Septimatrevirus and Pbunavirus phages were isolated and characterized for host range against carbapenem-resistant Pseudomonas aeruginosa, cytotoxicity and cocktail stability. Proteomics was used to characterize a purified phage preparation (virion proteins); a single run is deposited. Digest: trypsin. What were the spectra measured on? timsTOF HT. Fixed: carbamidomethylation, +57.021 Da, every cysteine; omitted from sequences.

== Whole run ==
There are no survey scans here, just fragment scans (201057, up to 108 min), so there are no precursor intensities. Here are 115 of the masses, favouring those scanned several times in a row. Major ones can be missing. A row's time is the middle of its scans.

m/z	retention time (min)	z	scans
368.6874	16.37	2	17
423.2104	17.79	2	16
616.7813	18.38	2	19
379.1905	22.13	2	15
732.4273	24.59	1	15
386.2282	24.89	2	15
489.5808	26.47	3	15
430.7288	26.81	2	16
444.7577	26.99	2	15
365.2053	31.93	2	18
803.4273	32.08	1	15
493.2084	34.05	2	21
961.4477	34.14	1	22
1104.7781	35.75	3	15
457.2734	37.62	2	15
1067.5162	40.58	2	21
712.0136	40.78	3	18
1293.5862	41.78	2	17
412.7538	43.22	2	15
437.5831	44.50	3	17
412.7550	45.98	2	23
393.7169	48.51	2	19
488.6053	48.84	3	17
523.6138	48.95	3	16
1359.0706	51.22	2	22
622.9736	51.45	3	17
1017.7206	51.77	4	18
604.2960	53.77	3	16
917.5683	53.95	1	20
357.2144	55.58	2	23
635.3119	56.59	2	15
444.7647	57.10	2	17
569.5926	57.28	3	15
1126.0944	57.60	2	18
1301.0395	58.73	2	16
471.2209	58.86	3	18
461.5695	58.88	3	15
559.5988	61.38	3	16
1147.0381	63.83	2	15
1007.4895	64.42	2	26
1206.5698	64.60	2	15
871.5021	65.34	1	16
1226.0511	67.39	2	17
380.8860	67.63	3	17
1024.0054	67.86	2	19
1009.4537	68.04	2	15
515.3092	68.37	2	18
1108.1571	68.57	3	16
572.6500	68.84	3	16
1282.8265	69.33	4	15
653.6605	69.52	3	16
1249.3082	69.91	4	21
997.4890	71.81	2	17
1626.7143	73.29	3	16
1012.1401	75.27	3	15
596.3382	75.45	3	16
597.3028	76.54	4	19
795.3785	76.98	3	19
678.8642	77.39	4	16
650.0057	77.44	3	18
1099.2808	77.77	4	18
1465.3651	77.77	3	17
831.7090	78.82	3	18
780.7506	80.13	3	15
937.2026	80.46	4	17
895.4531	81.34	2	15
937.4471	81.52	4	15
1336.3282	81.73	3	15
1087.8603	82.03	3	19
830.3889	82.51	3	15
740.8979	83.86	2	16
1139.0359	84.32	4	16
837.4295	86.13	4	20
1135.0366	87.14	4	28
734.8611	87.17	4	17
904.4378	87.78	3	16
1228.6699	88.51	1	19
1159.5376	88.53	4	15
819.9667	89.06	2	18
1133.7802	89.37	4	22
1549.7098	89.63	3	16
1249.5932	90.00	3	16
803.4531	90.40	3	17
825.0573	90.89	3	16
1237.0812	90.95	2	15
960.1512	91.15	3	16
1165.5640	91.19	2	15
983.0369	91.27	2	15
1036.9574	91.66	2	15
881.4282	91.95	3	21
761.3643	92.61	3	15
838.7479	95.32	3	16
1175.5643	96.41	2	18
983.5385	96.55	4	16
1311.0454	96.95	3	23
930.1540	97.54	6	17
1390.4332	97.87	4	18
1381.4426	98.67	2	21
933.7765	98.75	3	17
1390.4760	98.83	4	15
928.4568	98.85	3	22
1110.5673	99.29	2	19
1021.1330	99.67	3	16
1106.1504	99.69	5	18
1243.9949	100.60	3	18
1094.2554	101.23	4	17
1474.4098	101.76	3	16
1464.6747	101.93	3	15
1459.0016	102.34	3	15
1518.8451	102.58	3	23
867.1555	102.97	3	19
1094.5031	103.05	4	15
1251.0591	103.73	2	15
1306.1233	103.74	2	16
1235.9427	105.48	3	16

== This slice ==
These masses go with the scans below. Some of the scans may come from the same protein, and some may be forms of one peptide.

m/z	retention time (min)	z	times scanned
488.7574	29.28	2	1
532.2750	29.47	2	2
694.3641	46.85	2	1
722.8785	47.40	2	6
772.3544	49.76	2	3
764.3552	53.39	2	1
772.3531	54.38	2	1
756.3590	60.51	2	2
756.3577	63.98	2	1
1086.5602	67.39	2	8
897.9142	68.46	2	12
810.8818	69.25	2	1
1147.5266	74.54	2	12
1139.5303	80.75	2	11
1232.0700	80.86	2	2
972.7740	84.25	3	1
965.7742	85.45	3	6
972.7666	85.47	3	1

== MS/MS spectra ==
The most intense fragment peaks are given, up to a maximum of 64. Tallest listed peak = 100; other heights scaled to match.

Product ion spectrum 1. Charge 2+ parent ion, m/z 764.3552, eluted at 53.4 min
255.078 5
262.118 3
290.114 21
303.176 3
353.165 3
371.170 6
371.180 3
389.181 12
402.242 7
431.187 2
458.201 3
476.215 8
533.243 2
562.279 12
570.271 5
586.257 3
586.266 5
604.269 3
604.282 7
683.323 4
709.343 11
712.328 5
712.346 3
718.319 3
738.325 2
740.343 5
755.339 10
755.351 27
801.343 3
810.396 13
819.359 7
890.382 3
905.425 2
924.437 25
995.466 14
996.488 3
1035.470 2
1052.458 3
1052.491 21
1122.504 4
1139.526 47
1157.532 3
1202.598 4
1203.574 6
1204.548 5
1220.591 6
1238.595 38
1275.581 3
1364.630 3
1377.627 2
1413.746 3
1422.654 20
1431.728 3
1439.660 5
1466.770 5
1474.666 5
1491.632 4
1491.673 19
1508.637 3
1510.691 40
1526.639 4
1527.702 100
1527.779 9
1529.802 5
Peak identities:
* 303.176 = y2 +QR
* 402.242 = y3 +V
* 562.279 = y4 +C
* 709.343 = y5 +F
* 810.396 = y6 +T
* 924.437 = y7 +N
* 995.466 = y8 +A
* 1052.491 = y9 +G
* 1139.526 = y10 +S
* 570.271 = y10++
* 1238.595 = y11 +V
* 290.114 = b2 +SW[+15.9949]
* 389.181 = b3 +V
* 476.215 = b4 +S
* 533.243 = b5 +G
* 604.269 = b6 +A
* 718.319 = b7 +N
* 819.359 = b8 +T
* 1035.470 = y9-NH3
* 1122.504 = y10-NH3
* 1220.591 = y11-H2O
* 1422.654 = y12-H2O
* 712.328 = y12-NH3++
* 371.170 = b3-H2O
* 458.201 = b4-H2O
* 586.266 = b6-H2O
* 801.343 = b8-H2O
* 262.118 = a2
* 755.351 = precursor-H2O++
* 1527.702 = precursor
Top candidate: SW[+15.9949]VSGANTFCVQR [75%]; alternatively something else [25%]

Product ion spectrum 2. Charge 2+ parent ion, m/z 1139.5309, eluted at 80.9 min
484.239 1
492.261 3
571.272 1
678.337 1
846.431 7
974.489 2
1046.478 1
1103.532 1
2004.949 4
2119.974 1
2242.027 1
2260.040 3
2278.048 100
Peak identities:
* 492.261 = y4
* 678.337 = y5 +W
* 846.431 = y7 +PA
* 974.489 = y8 +Q
* 1103.532 = y9 +E
* 2004.949 = y17
* 2119.974 = y18 +D
* 484.239 = b5
* 571.272 = b6 +S
* 1046.478 = b10
* 2278.048 = precursor
Top candidate: ASDPLSSTTWEEQPAWSVMR [99%]

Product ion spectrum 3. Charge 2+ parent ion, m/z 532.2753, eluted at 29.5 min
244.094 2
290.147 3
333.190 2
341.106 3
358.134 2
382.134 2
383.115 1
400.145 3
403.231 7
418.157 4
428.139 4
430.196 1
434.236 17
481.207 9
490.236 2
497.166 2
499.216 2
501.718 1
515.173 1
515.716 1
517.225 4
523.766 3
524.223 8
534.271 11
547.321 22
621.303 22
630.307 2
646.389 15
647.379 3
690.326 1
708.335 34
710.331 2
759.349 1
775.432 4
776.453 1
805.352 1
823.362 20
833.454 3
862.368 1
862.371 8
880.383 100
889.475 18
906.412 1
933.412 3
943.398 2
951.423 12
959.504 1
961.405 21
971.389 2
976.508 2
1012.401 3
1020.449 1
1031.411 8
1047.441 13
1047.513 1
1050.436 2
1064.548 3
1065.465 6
Peak identities:
* 333.190 = y3 +TGR
* 434.236 = y4 +T
* 547.321 = y5 +I
* 646.389 = y6 +V
* 775.432 = y7 +E
* 889.475 = y9 +GG
* 976.508 = y10 +S
* 418.157 = b5
* 517.225 = b6 +V
* 630.307 = b7 +I
* 400.145 = b5-H2O
* 499.216 = b6-H2O
* 244.094 = int(GGE)
Top candidate: SSGGEVITTGR [99%]

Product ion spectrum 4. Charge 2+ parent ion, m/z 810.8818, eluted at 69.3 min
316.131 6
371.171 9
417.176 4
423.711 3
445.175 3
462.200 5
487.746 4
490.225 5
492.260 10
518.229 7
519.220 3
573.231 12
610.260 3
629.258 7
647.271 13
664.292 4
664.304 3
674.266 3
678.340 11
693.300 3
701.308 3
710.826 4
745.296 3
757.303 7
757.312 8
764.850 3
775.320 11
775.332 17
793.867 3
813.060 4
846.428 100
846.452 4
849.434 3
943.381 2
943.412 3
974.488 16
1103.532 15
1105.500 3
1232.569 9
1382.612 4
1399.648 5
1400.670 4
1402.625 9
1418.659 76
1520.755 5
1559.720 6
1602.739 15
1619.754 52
Against scan 2, this peptide measures about 657.30 Da lighter. Recurring here: scan 2's y4, y5, y7, y8 and y9.
Peak identities:
* 492.260 = y4
* 678.340 = y5 +W
* 846.428 = y7 +PA
* 423.711 = y7++
* 974.488 = y8 +Q
* 487.746 = y8++
* 1103.532 = y9 +E
* 1232.569 = y10 +E
* 1418.659 = y11 +W
* 518.229 = b4
* 647.271 = b5 +E
* 775.320 = b6 +Q
* 943.412 = b8 +PA
* 701.308 = y11-NH3++
* 371.171 = b3-H2O
* 629.258 = b5-H2O
* 757.312 = b6-H2O
* 316.131 = int(WE)
* 417.176 = int(TWE)
* 445.175 = int(WEE)
* 573.231 = int(WEEQ)
Top candidate: TTWEEQPAWSVMR [99%]

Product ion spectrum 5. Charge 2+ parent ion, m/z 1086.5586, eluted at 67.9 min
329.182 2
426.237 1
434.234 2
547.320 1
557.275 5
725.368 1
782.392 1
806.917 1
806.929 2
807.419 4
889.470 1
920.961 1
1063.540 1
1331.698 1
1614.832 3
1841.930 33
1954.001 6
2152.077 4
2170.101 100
Peak identities:
* 434.234 = y4
* 547.320 = y5 +I
* 889.470 = y9
* 1063.540 = y11 +SS
* 806.917 = y18++
* 807.419 = y18++ isotope
Top candidate: SNIPM[+15.9949]PAGGPGLSSGGEVITTGR with an M+1 precursor [55%]; alternatively something else [45%]

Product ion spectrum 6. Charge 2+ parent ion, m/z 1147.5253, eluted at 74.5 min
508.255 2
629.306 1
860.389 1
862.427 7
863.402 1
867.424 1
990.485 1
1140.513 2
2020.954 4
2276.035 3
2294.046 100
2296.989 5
Relative to scan 2, the neutral mass is about 15.99 Da heavier. Shifted by that mass: scan 2's y4 to 508.255, y7 to 862.427, y8 to 990.485, y17 to 2020.954.
Peak identities:
* 508.255 = y4
* 862.427 = y7 +PAW
* 990.485 = y8 +Q
* 2020.954 = y17
* 2294.046 = precursor
Top candidate: ASDPLSSTTWEEQPAWSVM[+15.9949]R [85%]; alternatively something else [15%]

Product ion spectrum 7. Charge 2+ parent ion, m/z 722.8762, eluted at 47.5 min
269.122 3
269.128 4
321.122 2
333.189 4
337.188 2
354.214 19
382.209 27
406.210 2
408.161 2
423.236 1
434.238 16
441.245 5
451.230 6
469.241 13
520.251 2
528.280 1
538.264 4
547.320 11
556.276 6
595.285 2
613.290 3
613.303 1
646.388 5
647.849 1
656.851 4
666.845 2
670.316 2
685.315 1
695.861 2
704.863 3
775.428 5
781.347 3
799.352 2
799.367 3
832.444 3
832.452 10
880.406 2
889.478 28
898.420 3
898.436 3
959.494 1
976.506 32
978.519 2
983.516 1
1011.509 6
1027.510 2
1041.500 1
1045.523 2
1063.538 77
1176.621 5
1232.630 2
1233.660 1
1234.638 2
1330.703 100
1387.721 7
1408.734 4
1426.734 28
Relative to scan 3, this peptide measures about 381.20 Da heavier. The peaks in common include that scan's y3, y4, y5, y6, y7, y9 and y10. Moved by the same mass: scan 3's b5 to 799.352 (b10 here), b6 to 898.420 (b11 here), b7 to 1011.509 (b12 here).
Peak identities:
* 333.189 = y3 +TGR
* 434.238 = y4 +T
* 547.320 = y5 +I
* 646.388 = y6 +V
* 775.428 = y7 +E
* 832.452 = y8 +G
* 889.478 = y9 +G
* 976.506 = y10 +S
* 1063.538 = y11 +S
* 1176.621 = y12 +L
* 1233.660 = y13 +G
* 1330.703 = y14 +P
* 1387.721 = y15 +G
* 269.122 = b4
* 382.209 = b5 +L
* 469.241 = b6 +S
* 556.276 = b7 +S
* 613.290 = b8 +G
* 670.316 = b9 +G
* 799.352 = b10 +E
* 898.420 = b11 +V
* 1011.509 = b12 +I
* 1045.523 = y11-H2O
* 656.851 = y14-H2O++
* 451.230 = b6-H2O
* 538.264 = b7-H2O
* 595.285 = b8-H2O
* 781.347 = b10-H2O
* 880.406 = b11-H2O
* 354.214 = a5
* 441.245 = a6
* 528.280 = a7
* 983.516 = a12
Top candidate: GGPGLSSGGEVITTGR [99%]

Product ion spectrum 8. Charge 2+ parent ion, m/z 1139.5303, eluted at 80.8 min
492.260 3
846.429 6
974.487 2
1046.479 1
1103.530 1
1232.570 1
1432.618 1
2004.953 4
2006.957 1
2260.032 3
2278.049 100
Same precursor as scan 2 and at about the same time. The peaks in common include that scan's b10, y4, y7, y8, y9 and y17.
Peak identities:
* 492.260 = y4
* 846.429 = y7 +PAW
* 974.487 = y8 +Q
* 1103.530 = y9 +E
* 1232.570 = y10 +E
* 2004.953 = y17
* 1046.479 = b10
* 1432.618 = b13 +EEQ
* 2278.049 = precursor
Top candidate: ASDPLSSTTWEEQPAWSVMR [90%]

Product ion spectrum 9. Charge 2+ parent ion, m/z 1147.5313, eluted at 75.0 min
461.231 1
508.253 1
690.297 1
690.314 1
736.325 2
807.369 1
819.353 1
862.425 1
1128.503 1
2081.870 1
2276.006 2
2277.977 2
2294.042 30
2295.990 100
Peak identities:
* 508.253 = y4
* 862.425 = y7 +PAW
* 2294.042 = precursor
Top candidate: ASDPLSSTTWEEQPAWSVM[+15.9949]R [60%]; alternatively something else [40%]

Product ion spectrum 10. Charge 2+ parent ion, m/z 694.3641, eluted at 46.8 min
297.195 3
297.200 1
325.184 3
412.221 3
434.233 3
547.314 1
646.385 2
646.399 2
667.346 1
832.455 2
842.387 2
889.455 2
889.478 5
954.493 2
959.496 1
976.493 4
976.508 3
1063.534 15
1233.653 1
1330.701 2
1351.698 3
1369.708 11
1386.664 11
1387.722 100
Against scan 7, the neutral mass is about 57.02 Da lighter. The peaks in common include that scan's y5, y6, y8, y9, y10, y11, y13 and y14. Shifted by that mass: that scan's b5 to 325.184 (b4 here), b6 to 412.221 (b5 here), b12 to 954.493 (b11 here).
Peak identities:
* 434.233 = y4
* 547.314 = y5 +I
* 646.385 = y6 +V
* 832.455 = y8 +GE
* 889.478 = y9 +G
* 976.508 = y10 +S
* 1063.534 = y11 +S
* 1233.653 = y13 +GL
* 1330.701 = y14 +P
* 325.184 = b4
* 412.221 = b5 +S
* 954.493 = b11
* 959.496 = y10-NH3
* 297.195 = a4
* 1387.722 = precursor
Top candidate: GPGLSSGGEVITTGR [99%]

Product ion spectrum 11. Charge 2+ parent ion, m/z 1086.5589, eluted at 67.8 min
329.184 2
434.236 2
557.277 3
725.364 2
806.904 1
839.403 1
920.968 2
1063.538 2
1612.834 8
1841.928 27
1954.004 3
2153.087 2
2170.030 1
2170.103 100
Peak identities:
* 434.236 = y4
* 1063.538 = y11
* 1612.834 = y18
* 806.904 = y18++
Top candidate: SNIPM[+15.9949]PAGGPGLSSGGEVITTGR with an M+1 precursor [55%]; alternatively something else [45%]

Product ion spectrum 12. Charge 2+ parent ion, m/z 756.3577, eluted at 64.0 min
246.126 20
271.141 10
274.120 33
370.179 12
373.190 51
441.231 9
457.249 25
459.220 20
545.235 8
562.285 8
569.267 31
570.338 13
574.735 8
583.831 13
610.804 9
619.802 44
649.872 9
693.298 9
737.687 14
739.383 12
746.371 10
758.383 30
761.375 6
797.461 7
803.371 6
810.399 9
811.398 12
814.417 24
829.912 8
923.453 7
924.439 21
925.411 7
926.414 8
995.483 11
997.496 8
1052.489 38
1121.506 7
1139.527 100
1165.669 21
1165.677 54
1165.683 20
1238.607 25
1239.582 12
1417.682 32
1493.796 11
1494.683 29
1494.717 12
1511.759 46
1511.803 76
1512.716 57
Peak identities:
* 562.285 = y4
* 810.399 = y6 +TF
* 924.439 = y7 +N
* 995.483 = y8 +A
* 1052.489 = y9 +G
* 1139.527 = y10 +S
* 1238.607 = y11 +V
* 619.802 = y11++
* 274.120 = b2 +SW
* 373.190 = b3 +V
* 803.371 = b8
* 1121.506 = y10-H2O
* 610.804 = y11-H2O++
* 246.126 = a2
Top candidate: SWVSGANTFCVQR [99%]

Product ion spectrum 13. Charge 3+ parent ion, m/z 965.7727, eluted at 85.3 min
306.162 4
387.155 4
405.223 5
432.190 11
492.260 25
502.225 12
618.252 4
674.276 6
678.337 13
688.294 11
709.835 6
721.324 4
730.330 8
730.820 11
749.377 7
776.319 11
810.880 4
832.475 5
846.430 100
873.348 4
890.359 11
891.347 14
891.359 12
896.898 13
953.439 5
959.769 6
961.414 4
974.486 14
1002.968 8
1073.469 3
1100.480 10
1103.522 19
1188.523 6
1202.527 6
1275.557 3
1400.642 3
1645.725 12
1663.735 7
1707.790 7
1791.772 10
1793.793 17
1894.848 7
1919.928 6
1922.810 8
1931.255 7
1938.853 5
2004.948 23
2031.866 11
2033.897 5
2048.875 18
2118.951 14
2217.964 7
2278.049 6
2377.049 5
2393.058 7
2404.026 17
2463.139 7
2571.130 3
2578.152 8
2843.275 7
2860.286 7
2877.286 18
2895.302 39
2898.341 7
Against scan 2, this peptide measures about 617.25 Da heavier. Recurring here: that scan's y4, y5, y7, y8, y9 and y17. Moved by the same mass: scan 2's b6 to 1188.523 (b12 here), b10 to 1663.735 (b16 here).
Peak identities:
* 306.162 = y2 +MR
* 405.223 = y3 +V
* 492.260 = y4 +S
* 678.337 = y5 +W
* 749.377 = y6 +A
* 846.430 = y7 +P
* 974.486 = y8 +Q
* 1103.522 = y9 +E
* 709.835 = y11++ +WE
* 810.880 = y13++ +TT
* 1707.790 = y14 +S
* 2004.948 = y17 +PLS
* 1002.968 = y17++
* 2278.049 = y20 +ASD
* 2393.058 = y21 +N[+0.9840]
* 2578.152 = y23 +NA
* 432.190 = b4
* 618.252 = b6 +AN[+0.9840]
* 776.319 = b8 +AS
* 891.347 = b9 +D
* 1188.523 = b12 +PLS
* 1275.557 = b13 +S
* 1663.735 = b16 +TTW
* 2217.964 = b21
* 2404.026 = b22 +W
* 1400.642 = y11-H2O
* 873.348 = b9-H2O
* 1645.725 = b16-H2O
* 2031.866 = b19-H2O
* 959.769 = precursor-H2O+++
* 2895.302 = precursor
Top candidate: SMVNAN[+0.9840]ASDPLSSTTWEEQPAWSVMR [90%]

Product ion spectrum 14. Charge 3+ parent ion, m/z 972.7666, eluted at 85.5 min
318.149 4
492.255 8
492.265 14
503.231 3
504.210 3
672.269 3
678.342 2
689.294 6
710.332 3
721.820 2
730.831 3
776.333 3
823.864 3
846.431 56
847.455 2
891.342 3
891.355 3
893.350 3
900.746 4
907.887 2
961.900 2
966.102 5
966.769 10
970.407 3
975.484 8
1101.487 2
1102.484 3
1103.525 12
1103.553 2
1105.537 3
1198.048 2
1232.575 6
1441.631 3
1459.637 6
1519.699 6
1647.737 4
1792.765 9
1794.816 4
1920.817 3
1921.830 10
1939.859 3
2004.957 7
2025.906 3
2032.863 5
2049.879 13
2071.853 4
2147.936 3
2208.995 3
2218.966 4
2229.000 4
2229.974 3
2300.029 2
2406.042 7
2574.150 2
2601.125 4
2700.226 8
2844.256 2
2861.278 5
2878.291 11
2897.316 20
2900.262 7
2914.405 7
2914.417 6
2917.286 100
Peak identities:
* 492.255 = y4
* 678.342 = y5 +W
* 846.431 = y7 +PA
* 1103.525 = y9 +EQ
* 1232.575 = y10 +E
* 1519.699 = y12 +TW
* 1794.816 = y15 +SST
* 2004.957 = y17 +PL
* 2229.000 = y19 +SD[+21.9819]
* 2300.029 = y20 +A
* 318.149 = b3 +SMV
* 503.231 = b5 +NA
* 966.769 = precursor-H2O+++
Top candidate: SMVNANASDPLSSTTWEEQPAWSVMR and a sodium ion in place of a proton (+21.982 Da), position not fixed by the fragments [40%]; alternatively something else [60%]

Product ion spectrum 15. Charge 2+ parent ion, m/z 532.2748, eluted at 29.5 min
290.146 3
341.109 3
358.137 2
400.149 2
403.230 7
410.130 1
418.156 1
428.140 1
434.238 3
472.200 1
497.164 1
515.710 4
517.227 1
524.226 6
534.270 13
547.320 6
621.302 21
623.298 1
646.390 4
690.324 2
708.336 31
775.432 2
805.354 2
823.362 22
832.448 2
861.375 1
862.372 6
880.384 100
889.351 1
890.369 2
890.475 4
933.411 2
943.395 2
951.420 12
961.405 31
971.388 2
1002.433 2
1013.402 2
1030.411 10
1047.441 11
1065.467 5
Same precursor as scan 3 and at about the same time. Shared peaks include that scan's b5, b6, y4, y5, y6 and y7.
Peak identities:
* 434.238 = y4
* 547.320 = y5 +I
* 646.390 = y6 +V
* 775.432 = y7 +E
* 832.448 = y8 +G
* 418.156 = b5
* 517.227 = b6 +V
* 400.149 = b5-H2O
Top candidate: SSGGEVITTGR [90%]

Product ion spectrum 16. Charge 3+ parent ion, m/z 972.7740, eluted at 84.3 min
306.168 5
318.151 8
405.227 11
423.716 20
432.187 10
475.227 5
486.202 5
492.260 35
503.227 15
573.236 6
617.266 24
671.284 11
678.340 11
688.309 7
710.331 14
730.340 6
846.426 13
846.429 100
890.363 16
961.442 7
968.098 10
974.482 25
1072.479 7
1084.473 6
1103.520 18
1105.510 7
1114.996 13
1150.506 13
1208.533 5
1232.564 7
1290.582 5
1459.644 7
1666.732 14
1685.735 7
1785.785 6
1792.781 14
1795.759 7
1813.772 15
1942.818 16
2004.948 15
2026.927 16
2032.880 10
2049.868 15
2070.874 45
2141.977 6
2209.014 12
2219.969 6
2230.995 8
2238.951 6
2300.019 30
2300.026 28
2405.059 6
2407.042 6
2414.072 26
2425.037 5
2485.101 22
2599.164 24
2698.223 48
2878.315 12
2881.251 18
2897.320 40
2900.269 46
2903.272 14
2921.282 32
Against scan 13, this peptide measures about 21.00 Da heavier. The peaks in common include that scan's b4, y3, y4, y5, y7, y8, y9 and y17. Moved by the same mass: scan 13's b21 to 2238.951, b22 to 2425.037, y21 to 2414.072, y23 to 2599.164.
Peak identities:
* 405.227 = y3 +VMR
* 492.260 = y4 +S
* 678.340 = y5 +W
* 846.429 = y7 +PA
* 423.716 = y7++
* 974.482 = y8 +Q
* 1103.520 = y9 +E
* 1232.564 = y10 +E
* 2004.948 = y17
* 2141.977 = y18 +D[+21.9819]
* 1114.996 = y19++ +S
* 2300.026 = y20 +A
* 1150.506 = y20++
* 2414.072 = y21 +N
* 2485.101 = y22 +A
* 2599.164 = y23 +N
* 2698.223 = y24 +V
* 318.151 = b3 +SMV
* 432.187 = b4 +N
* 503.227 = b5 +A
* 617.266 = b6 +N
* 688.309 = b7 +A
* 1813.772 = b17
* 1942.818 = b18 +E
* 2070.874 = b19 +Q
* 2238.951 = b21 +PA
* 2425.037 = b22 +W
* 475.227 = y4-NH3
* 486.202 = b5-NH3
* 671.284 = b7-NH3
* 1666.732 = b16-H2O
* 1795.759 = b17-H2O
* 2407.042 = b22-H2O
Top candidate: SMVNANASDPLSSTTWEEQPAWSVMR with a sodium ion in place of a proton (+21.982 Da) (unlocalised) [90%]

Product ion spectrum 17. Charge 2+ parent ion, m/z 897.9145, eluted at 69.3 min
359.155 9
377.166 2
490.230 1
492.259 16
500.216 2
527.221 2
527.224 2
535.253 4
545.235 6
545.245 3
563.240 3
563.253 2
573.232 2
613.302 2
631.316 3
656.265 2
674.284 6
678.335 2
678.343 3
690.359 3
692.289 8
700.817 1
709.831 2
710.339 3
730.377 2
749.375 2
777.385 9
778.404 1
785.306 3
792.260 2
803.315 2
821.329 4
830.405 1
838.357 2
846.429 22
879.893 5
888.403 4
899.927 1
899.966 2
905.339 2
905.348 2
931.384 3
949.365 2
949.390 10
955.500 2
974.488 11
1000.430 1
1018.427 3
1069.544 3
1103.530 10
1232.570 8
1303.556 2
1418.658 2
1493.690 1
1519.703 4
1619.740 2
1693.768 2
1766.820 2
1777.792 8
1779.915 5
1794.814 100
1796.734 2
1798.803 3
Relative to scan 4, the neutral mass is about 174.07 Da heavier. Shared peaks include scan 4's y4, y5, y7, y8, y9, y10 and y11. Shifted by that mass: scan 4's b4 to 692.289 (b6 here), b5 to 821.329 (b7 here), b6 to 949.390 (b8 here).
Peak identities:
* 492.259 = y4
* 678.335 = y5 +W
* 749.375 = y6 +A
* 846.429 = y7 +P
* 974.488 = y8 +Q
* 1103.530 = y9 +E
* 1232.570 = y10 +E
* 1418.658 = y11 +W
* 709.831 = y11++
* 1519.703 = y12 +T
* 377.166 = b4
* 563.240 = b5 +W
* 692.289 = b6 +E
* 821.329 = b7 +E
* 949.390 = b8 +Q
* 1303.556 = b11 +PAW
* 700.817 = y11-H2O++
* 359.155 = b4-H2O
* 545.235 = b5-H2O
* 803.315 = b7-H2O
* 931.384 = b8-H2O
* 535.253 = a5
* 1794.814 = precursor
* 573.232 = int(WEEQ)
* 710.339 = y11++ isotope
Top candidate: SSTTWEEQPAWSVMR [99%]

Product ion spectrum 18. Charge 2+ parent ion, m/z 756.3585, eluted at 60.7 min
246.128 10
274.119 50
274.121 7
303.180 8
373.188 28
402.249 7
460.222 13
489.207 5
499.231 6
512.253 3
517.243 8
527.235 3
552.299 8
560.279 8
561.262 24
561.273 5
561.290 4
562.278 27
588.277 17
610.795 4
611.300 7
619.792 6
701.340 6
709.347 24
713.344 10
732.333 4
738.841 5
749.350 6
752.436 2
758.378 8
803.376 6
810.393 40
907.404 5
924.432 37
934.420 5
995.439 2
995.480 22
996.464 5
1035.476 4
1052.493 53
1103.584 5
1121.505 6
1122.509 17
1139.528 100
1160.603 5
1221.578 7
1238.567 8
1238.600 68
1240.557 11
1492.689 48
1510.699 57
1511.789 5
Same precursor as scan 12, but 3 min earlier. Shared peaks include scan 12's y4, y6, y7, y8, y9, y10, y11 and y11++.
Peak identities:
* 303.180 = y2 +QR
* 402.249 = y3 +V
* 562.278 = y4 +C
* 709.347 = y5 +F
* 810.393 = y6 +T
* 924.432 = y7 +N
* 995.480 = y8 +A
* 1052.493 = y9 +G
* 1139.528 = y10 +S
* 1238.600 = y11 +V
* 619.792 = y11++
* 274.119 = b2 +SW
* 373.188 = b3 +V
* 460.222 = b4 +S
* 517.243 = b5 +G
* 588.277 = b6 +A
* 803.376 = b8 +NT
* 907.404 = y7-NH3
* 1035.476 = y9-NH3
* 1121.505 = y10-H2O
* 1122.509 = y10-NH3
* 561.262 = y10-H2O++
* 1221.578 = y11-NH3
* 610.795 = y11-H2O++
* 499.231 = b5-H2O
* 246.128 = a2
Top candidate: SWVSGANTFCVQR [99%]

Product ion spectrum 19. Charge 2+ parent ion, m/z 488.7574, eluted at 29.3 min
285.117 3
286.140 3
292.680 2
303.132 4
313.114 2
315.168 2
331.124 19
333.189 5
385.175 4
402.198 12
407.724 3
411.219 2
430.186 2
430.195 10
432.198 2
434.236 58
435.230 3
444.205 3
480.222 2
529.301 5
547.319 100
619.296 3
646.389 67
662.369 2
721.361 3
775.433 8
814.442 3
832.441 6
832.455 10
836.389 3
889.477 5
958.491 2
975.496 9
Against scan 15, this peptide measures about 87.03 Da lighter. The peaks in common include scan 15's y4, y5, y6, y7 and y8. Shifted by that mass: scan 15's b5 to 331.124 (b4 here), b6 to 430.195 (b5 here).
Peak identities:
* 333.189 = y3 +TGR
* 434.236 = y4 +T
* 547.319 = y5 +I
* 646.389 = y6 +V
* 775.433 = y7 +E
* 832.455 = y8 +G
* 889.477 = y9 +G
* 331.124 = b4
* 430.195 = b5 +V
* 814.442 = y8-H2O
* 407.724 = y8-H2O++
* 313.114 = b4-H2O
* 303.132 = a4
* 402.198 = a5
* 286.140 = int(GEV)
Top candidate: SGGEVITTGR [99%]

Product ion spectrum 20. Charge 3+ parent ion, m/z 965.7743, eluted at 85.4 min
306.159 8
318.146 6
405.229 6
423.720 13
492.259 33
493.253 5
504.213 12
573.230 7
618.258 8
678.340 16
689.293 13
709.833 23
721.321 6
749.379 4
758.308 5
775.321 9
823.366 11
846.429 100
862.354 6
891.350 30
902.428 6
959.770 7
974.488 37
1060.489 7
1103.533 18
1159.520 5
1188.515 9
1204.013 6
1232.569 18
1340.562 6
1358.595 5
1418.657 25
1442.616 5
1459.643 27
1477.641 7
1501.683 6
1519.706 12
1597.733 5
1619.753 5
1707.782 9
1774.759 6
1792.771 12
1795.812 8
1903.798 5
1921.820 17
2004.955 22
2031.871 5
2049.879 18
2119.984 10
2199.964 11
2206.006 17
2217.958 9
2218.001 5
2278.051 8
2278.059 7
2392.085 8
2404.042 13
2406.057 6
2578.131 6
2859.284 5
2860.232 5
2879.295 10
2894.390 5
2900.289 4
The same precursor as scan 13 and at about the same time. A modification may sit on another residue here, which would move the fragments between the two sites. Recurring here: scan 13's y7, y8, y9, y11++, y14, y17, y20 and y23.
Peak identities:
* 306.159 = y2 +MR
* 405.229 = y3 +V
* 492.259 = y4 +S
* 678.340 = y5 +W
* 749.379 = y6 +A
* 846.429 = y7 +P
* 423.720 = y7++
* 974.488 = y8 +Q
* 1103.533 = y9 +E
* 1232.569 = y10 +E
* 1418.657 = y11 +W
* 709.833 = y11++
* 1519.706 = y12 +T
* 1707.782 = y14 +ST
* 2004.955 = y17 +PLS
* 2119.984 = y18 +D
* 1060.489 = y18++
* 2278.051 = y20 +AS
* 2392.085 = y21 +N
* 2578.131 = y23 +N[+0.9840]A
* 318.146 = b3 +SMV
* 504.213 = b5 +N[+0.9840]A
* 618.258 = b6 +N
* 689.293 = b7 +A
* 891.350 = b9 +SD
* 1188.515 = b12 +PLS
* 1477.641 = b15 +STT
* 1792.771 = b17 +WE
* 1921.820 = b18 +E
* 2049.879 = b19 +Q
* 2217.958 = b21 +PA
* 2404.042 = b22 +W
* 1501.683 = y12-H2O
* 758.308 = b8-H2O
* 1358.595 = b14-H2O
* 1459.643 = b15-H2O
* 1774.759 = b17-H2O
* 1903.798 = b18-H2O
* 2031.871 = b19-H2O
* 2199.964 = b21-H2O
* 959.770 = precursor-H2O+++
* 573.230 = int(WEEQ)
Top candidate: SMVN[+0.9840]ANASDPLSSTTWEEQPAWSVMR [90%]

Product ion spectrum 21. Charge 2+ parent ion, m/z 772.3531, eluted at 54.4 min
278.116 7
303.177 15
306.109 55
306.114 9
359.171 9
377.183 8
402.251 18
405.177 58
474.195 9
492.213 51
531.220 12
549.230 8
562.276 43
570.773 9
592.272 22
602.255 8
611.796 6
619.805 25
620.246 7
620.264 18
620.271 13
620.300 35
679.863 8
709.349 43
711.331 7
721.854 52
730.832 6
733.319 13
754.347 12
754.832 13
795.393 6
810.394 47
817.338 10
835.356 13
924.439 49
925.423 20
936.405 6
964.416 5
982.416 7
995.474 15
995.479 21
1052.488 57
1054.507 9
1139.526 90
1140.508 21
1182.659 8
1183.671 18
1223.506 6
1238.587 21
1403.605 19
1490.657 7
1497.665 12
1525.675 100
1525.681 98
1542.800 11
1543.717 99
Compared with scan 18, this peptide measures about 31.99 Da heavier. Shared peaks include scan 18's y5, y6, y7, y8, y9, y10, y11 and y11++. Moved by the same mass: that scan's b2 to 306.109, b3 to 405.177, b4 to 492.213, b5 to 549.230, b6 to 620.264.
Peak identities:
* 303.177 = y2 +QR
* 402.251 = y3 +V
* 562.276 = y4 +C
* 709.349 = y5 +F
* 810.394 = y6 +T
* 924.439 = y7 +N
* 995.474 = y8 +A
* 1052.488 = y9 +G
* 1139.526 = y10 +S
* 1238.587 = y11 +V
* 619.805 = y11++
* 306.109 = b2 +SW[+31.9898]
* 405.177 = b3 +V
* 492.213 = b4 +S
* 549.230 = b5 +G
* 620.264 = b6 +A
* 835.356 = b8 +NT
* 982.416 = b9 +F
* 474.195 = b4-H2O
* 531.220 = b5-H2O
* 602.255 = b6-H2O
* 817.338 = b8-H2O
* 964.416 = b9-H2O
* 1223.506 = b11-H2O
* 278.116 = a2
* 377.183 = a3
* 592.272 = a6
Top candidate: SW[+31.9898]VSGANTFCVQR [90%]

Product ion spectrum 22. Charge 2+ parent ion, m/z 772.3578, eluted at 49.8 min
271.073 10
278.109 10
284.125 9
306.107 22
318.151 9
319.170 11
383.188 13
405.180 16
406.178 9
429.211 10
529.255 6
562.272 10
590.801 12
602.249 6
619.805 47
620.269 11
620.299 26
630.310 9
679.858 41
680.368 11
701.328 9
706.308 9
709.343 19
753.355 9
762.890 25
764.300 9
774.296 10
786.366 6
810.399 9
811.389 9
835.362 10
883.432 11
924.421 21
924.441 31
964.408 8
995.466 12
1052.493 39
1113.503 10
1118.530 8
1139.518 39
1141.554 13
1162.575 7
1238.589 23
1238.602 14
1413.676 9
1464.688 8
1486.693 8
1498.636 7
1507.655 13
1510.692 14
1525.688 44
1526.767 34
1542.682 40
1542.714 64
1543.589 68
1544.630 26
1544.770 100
The same precursor as scan 21, but 5 min earlier. Shared peaks include that scan's y5, y6, y7, y8, y9, y10, y11 and y11++.
Peak identities:
* 562.272 = y4
* 709.343 = y5 +F
* 810.399 = y6 +T
* 924.441 = y7 +N
* 995.466 = y8 +A
* 1052.493 = y9 +G
* 1139.518 = y10 +S
* 1238.589 = y11 +V
* 619.805 = y11++
* 306.107 = b2 +SW[+31.9898]
* 405.180 = b3 +V
* 620.269 = b6 +SGA
* 835.362 = b8 +NT
* 602.249 = b6-H2O
* 964.408 = b9-H2O
* 278.109 = a2
Top candidate: SW[+31.9898]VSGANTFCVQR [90%]

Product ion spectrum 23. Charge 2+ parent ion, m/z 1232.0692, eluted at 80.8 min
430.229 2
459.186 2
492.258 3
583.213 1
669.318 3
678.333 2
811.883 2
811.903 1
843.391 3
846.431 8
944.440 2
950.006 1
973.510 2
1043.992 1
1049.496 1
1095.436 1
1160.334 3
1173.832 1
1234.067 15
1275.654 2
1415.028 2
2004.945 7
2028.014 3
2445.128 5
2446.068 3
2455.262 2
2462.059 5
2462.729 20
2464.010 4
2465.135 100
Against scan 2, the neutral mass is about 185.08 Da heavier. The peaks in common include scan 2's y4, y5, y7 and y17. Shifted by that mass: scan 2's b5 to 669.318 (b7 here).
Peak identities:
* 492.258 = y4
* 678.333 = y5 +W
* 846.431 = y7 +PA
* 2004.945 = y17
* 459.186 = b5
* 669.318 = b7 +PL
* 843.391 = b9 +SS
* 944.440 = b10 +T
Top candidate: ANASDPLSSTTWEEQPAWSVMR [90%]

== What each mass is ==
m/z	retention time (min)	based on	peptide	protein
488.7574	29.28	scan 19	SGGEVITTGR	Tail fiber protein (A0AB39AI84)
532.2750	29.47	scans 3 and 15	SSGGEVITTGR	Tail fiber protein (A0AB39AI84)
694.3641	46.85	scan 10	GPGLSSGGEVITTGR	Tail fiber protein (A0AB39AI84)
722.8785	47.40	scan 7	GGPGLSSGGEVITTGR	Tail fiber protein (A0AB39AI84)
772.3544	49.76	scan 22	SW[+31.9898]VSGANTFCVQR	Tail fiber protein (A0AB39AI84)
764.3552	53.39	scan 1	SW[+15.9949]VSGANTFCVQR (uncertain)	Tail fiber protein (A0AB39AI84), if the peptide is right
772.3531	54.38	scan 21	SW[+31.9898]VSGANTFCVQR	Tail fiber protein (A0AB39AI84)
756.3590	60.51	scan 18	SWVSGANTFCVQR	Tail fiber protein (A0AB39AI84)
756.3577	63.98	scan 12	SWVSGANTFCVQR	Tail fiber protein (A0AB39AI84)
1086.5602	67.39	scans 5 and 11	SNIPM[+15.9949]PAGGPGLSSGGEVITTGR with an M+1 precursor (uncertain)	Tail fiber protein (A0AB39AI84), if the peptide is right
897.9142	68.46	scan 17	SSTTWEEQPAWSVMR	Tail fiber protein (A0AB39AI84)
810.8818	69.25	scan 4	TTWEEQPAWSVMR	Tail fiber protein (A0AB39AI84)
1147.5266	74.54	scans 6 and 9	ASDPLSSTTWEEQPAWSVM[+15.9949]R	Tail fiber protein (A0AB39AI84)
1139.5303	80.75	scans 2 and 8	ASDPLSSTTWEEQPAWSVMR	Tail fiber protein (A0AB39AI84)
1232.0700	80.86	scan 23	ANASDPLSSTTWEEQPAWSVMR	Tail fiber protein (A0AB39AI84)
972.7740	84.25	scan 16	SMVNANASDPLSSTTWEEQPAWSVMR and a sodium ion in place of a proton (+21.982 Da), position not fixed by the fragments	Tail fiber protein (A0AB39AI84)
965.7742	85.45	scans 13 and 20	SMVNAN[+0.9840]ASDPLSSTTWEEQPAWSVMR	Tail fiber protein (A0AB39AI84)
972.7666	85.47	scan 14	SMVNANASDPLSSTTWEEQPAWSVMR plus a sodium ion in place of a proton (+21.982 Da), site not determined (only a guess)	Tail fiber protein (A0AB39AI84), if the peptide is right

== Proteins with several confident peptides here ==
- Scans 2, 3, 4, 6, 7, 8, 10, 12, 13, 15, 16, 17, 18, 19, 20, 21, 22 and 23: 10 peptides of Tail fiber protein (A0AB39AI84, Pseudomonas phage Baskent_P2_ICU). These scans cover residues 108-133, 141-156 and 198-210 of its 964 residues. Scans 1, 5, 9, 11 and 14 may belong here too.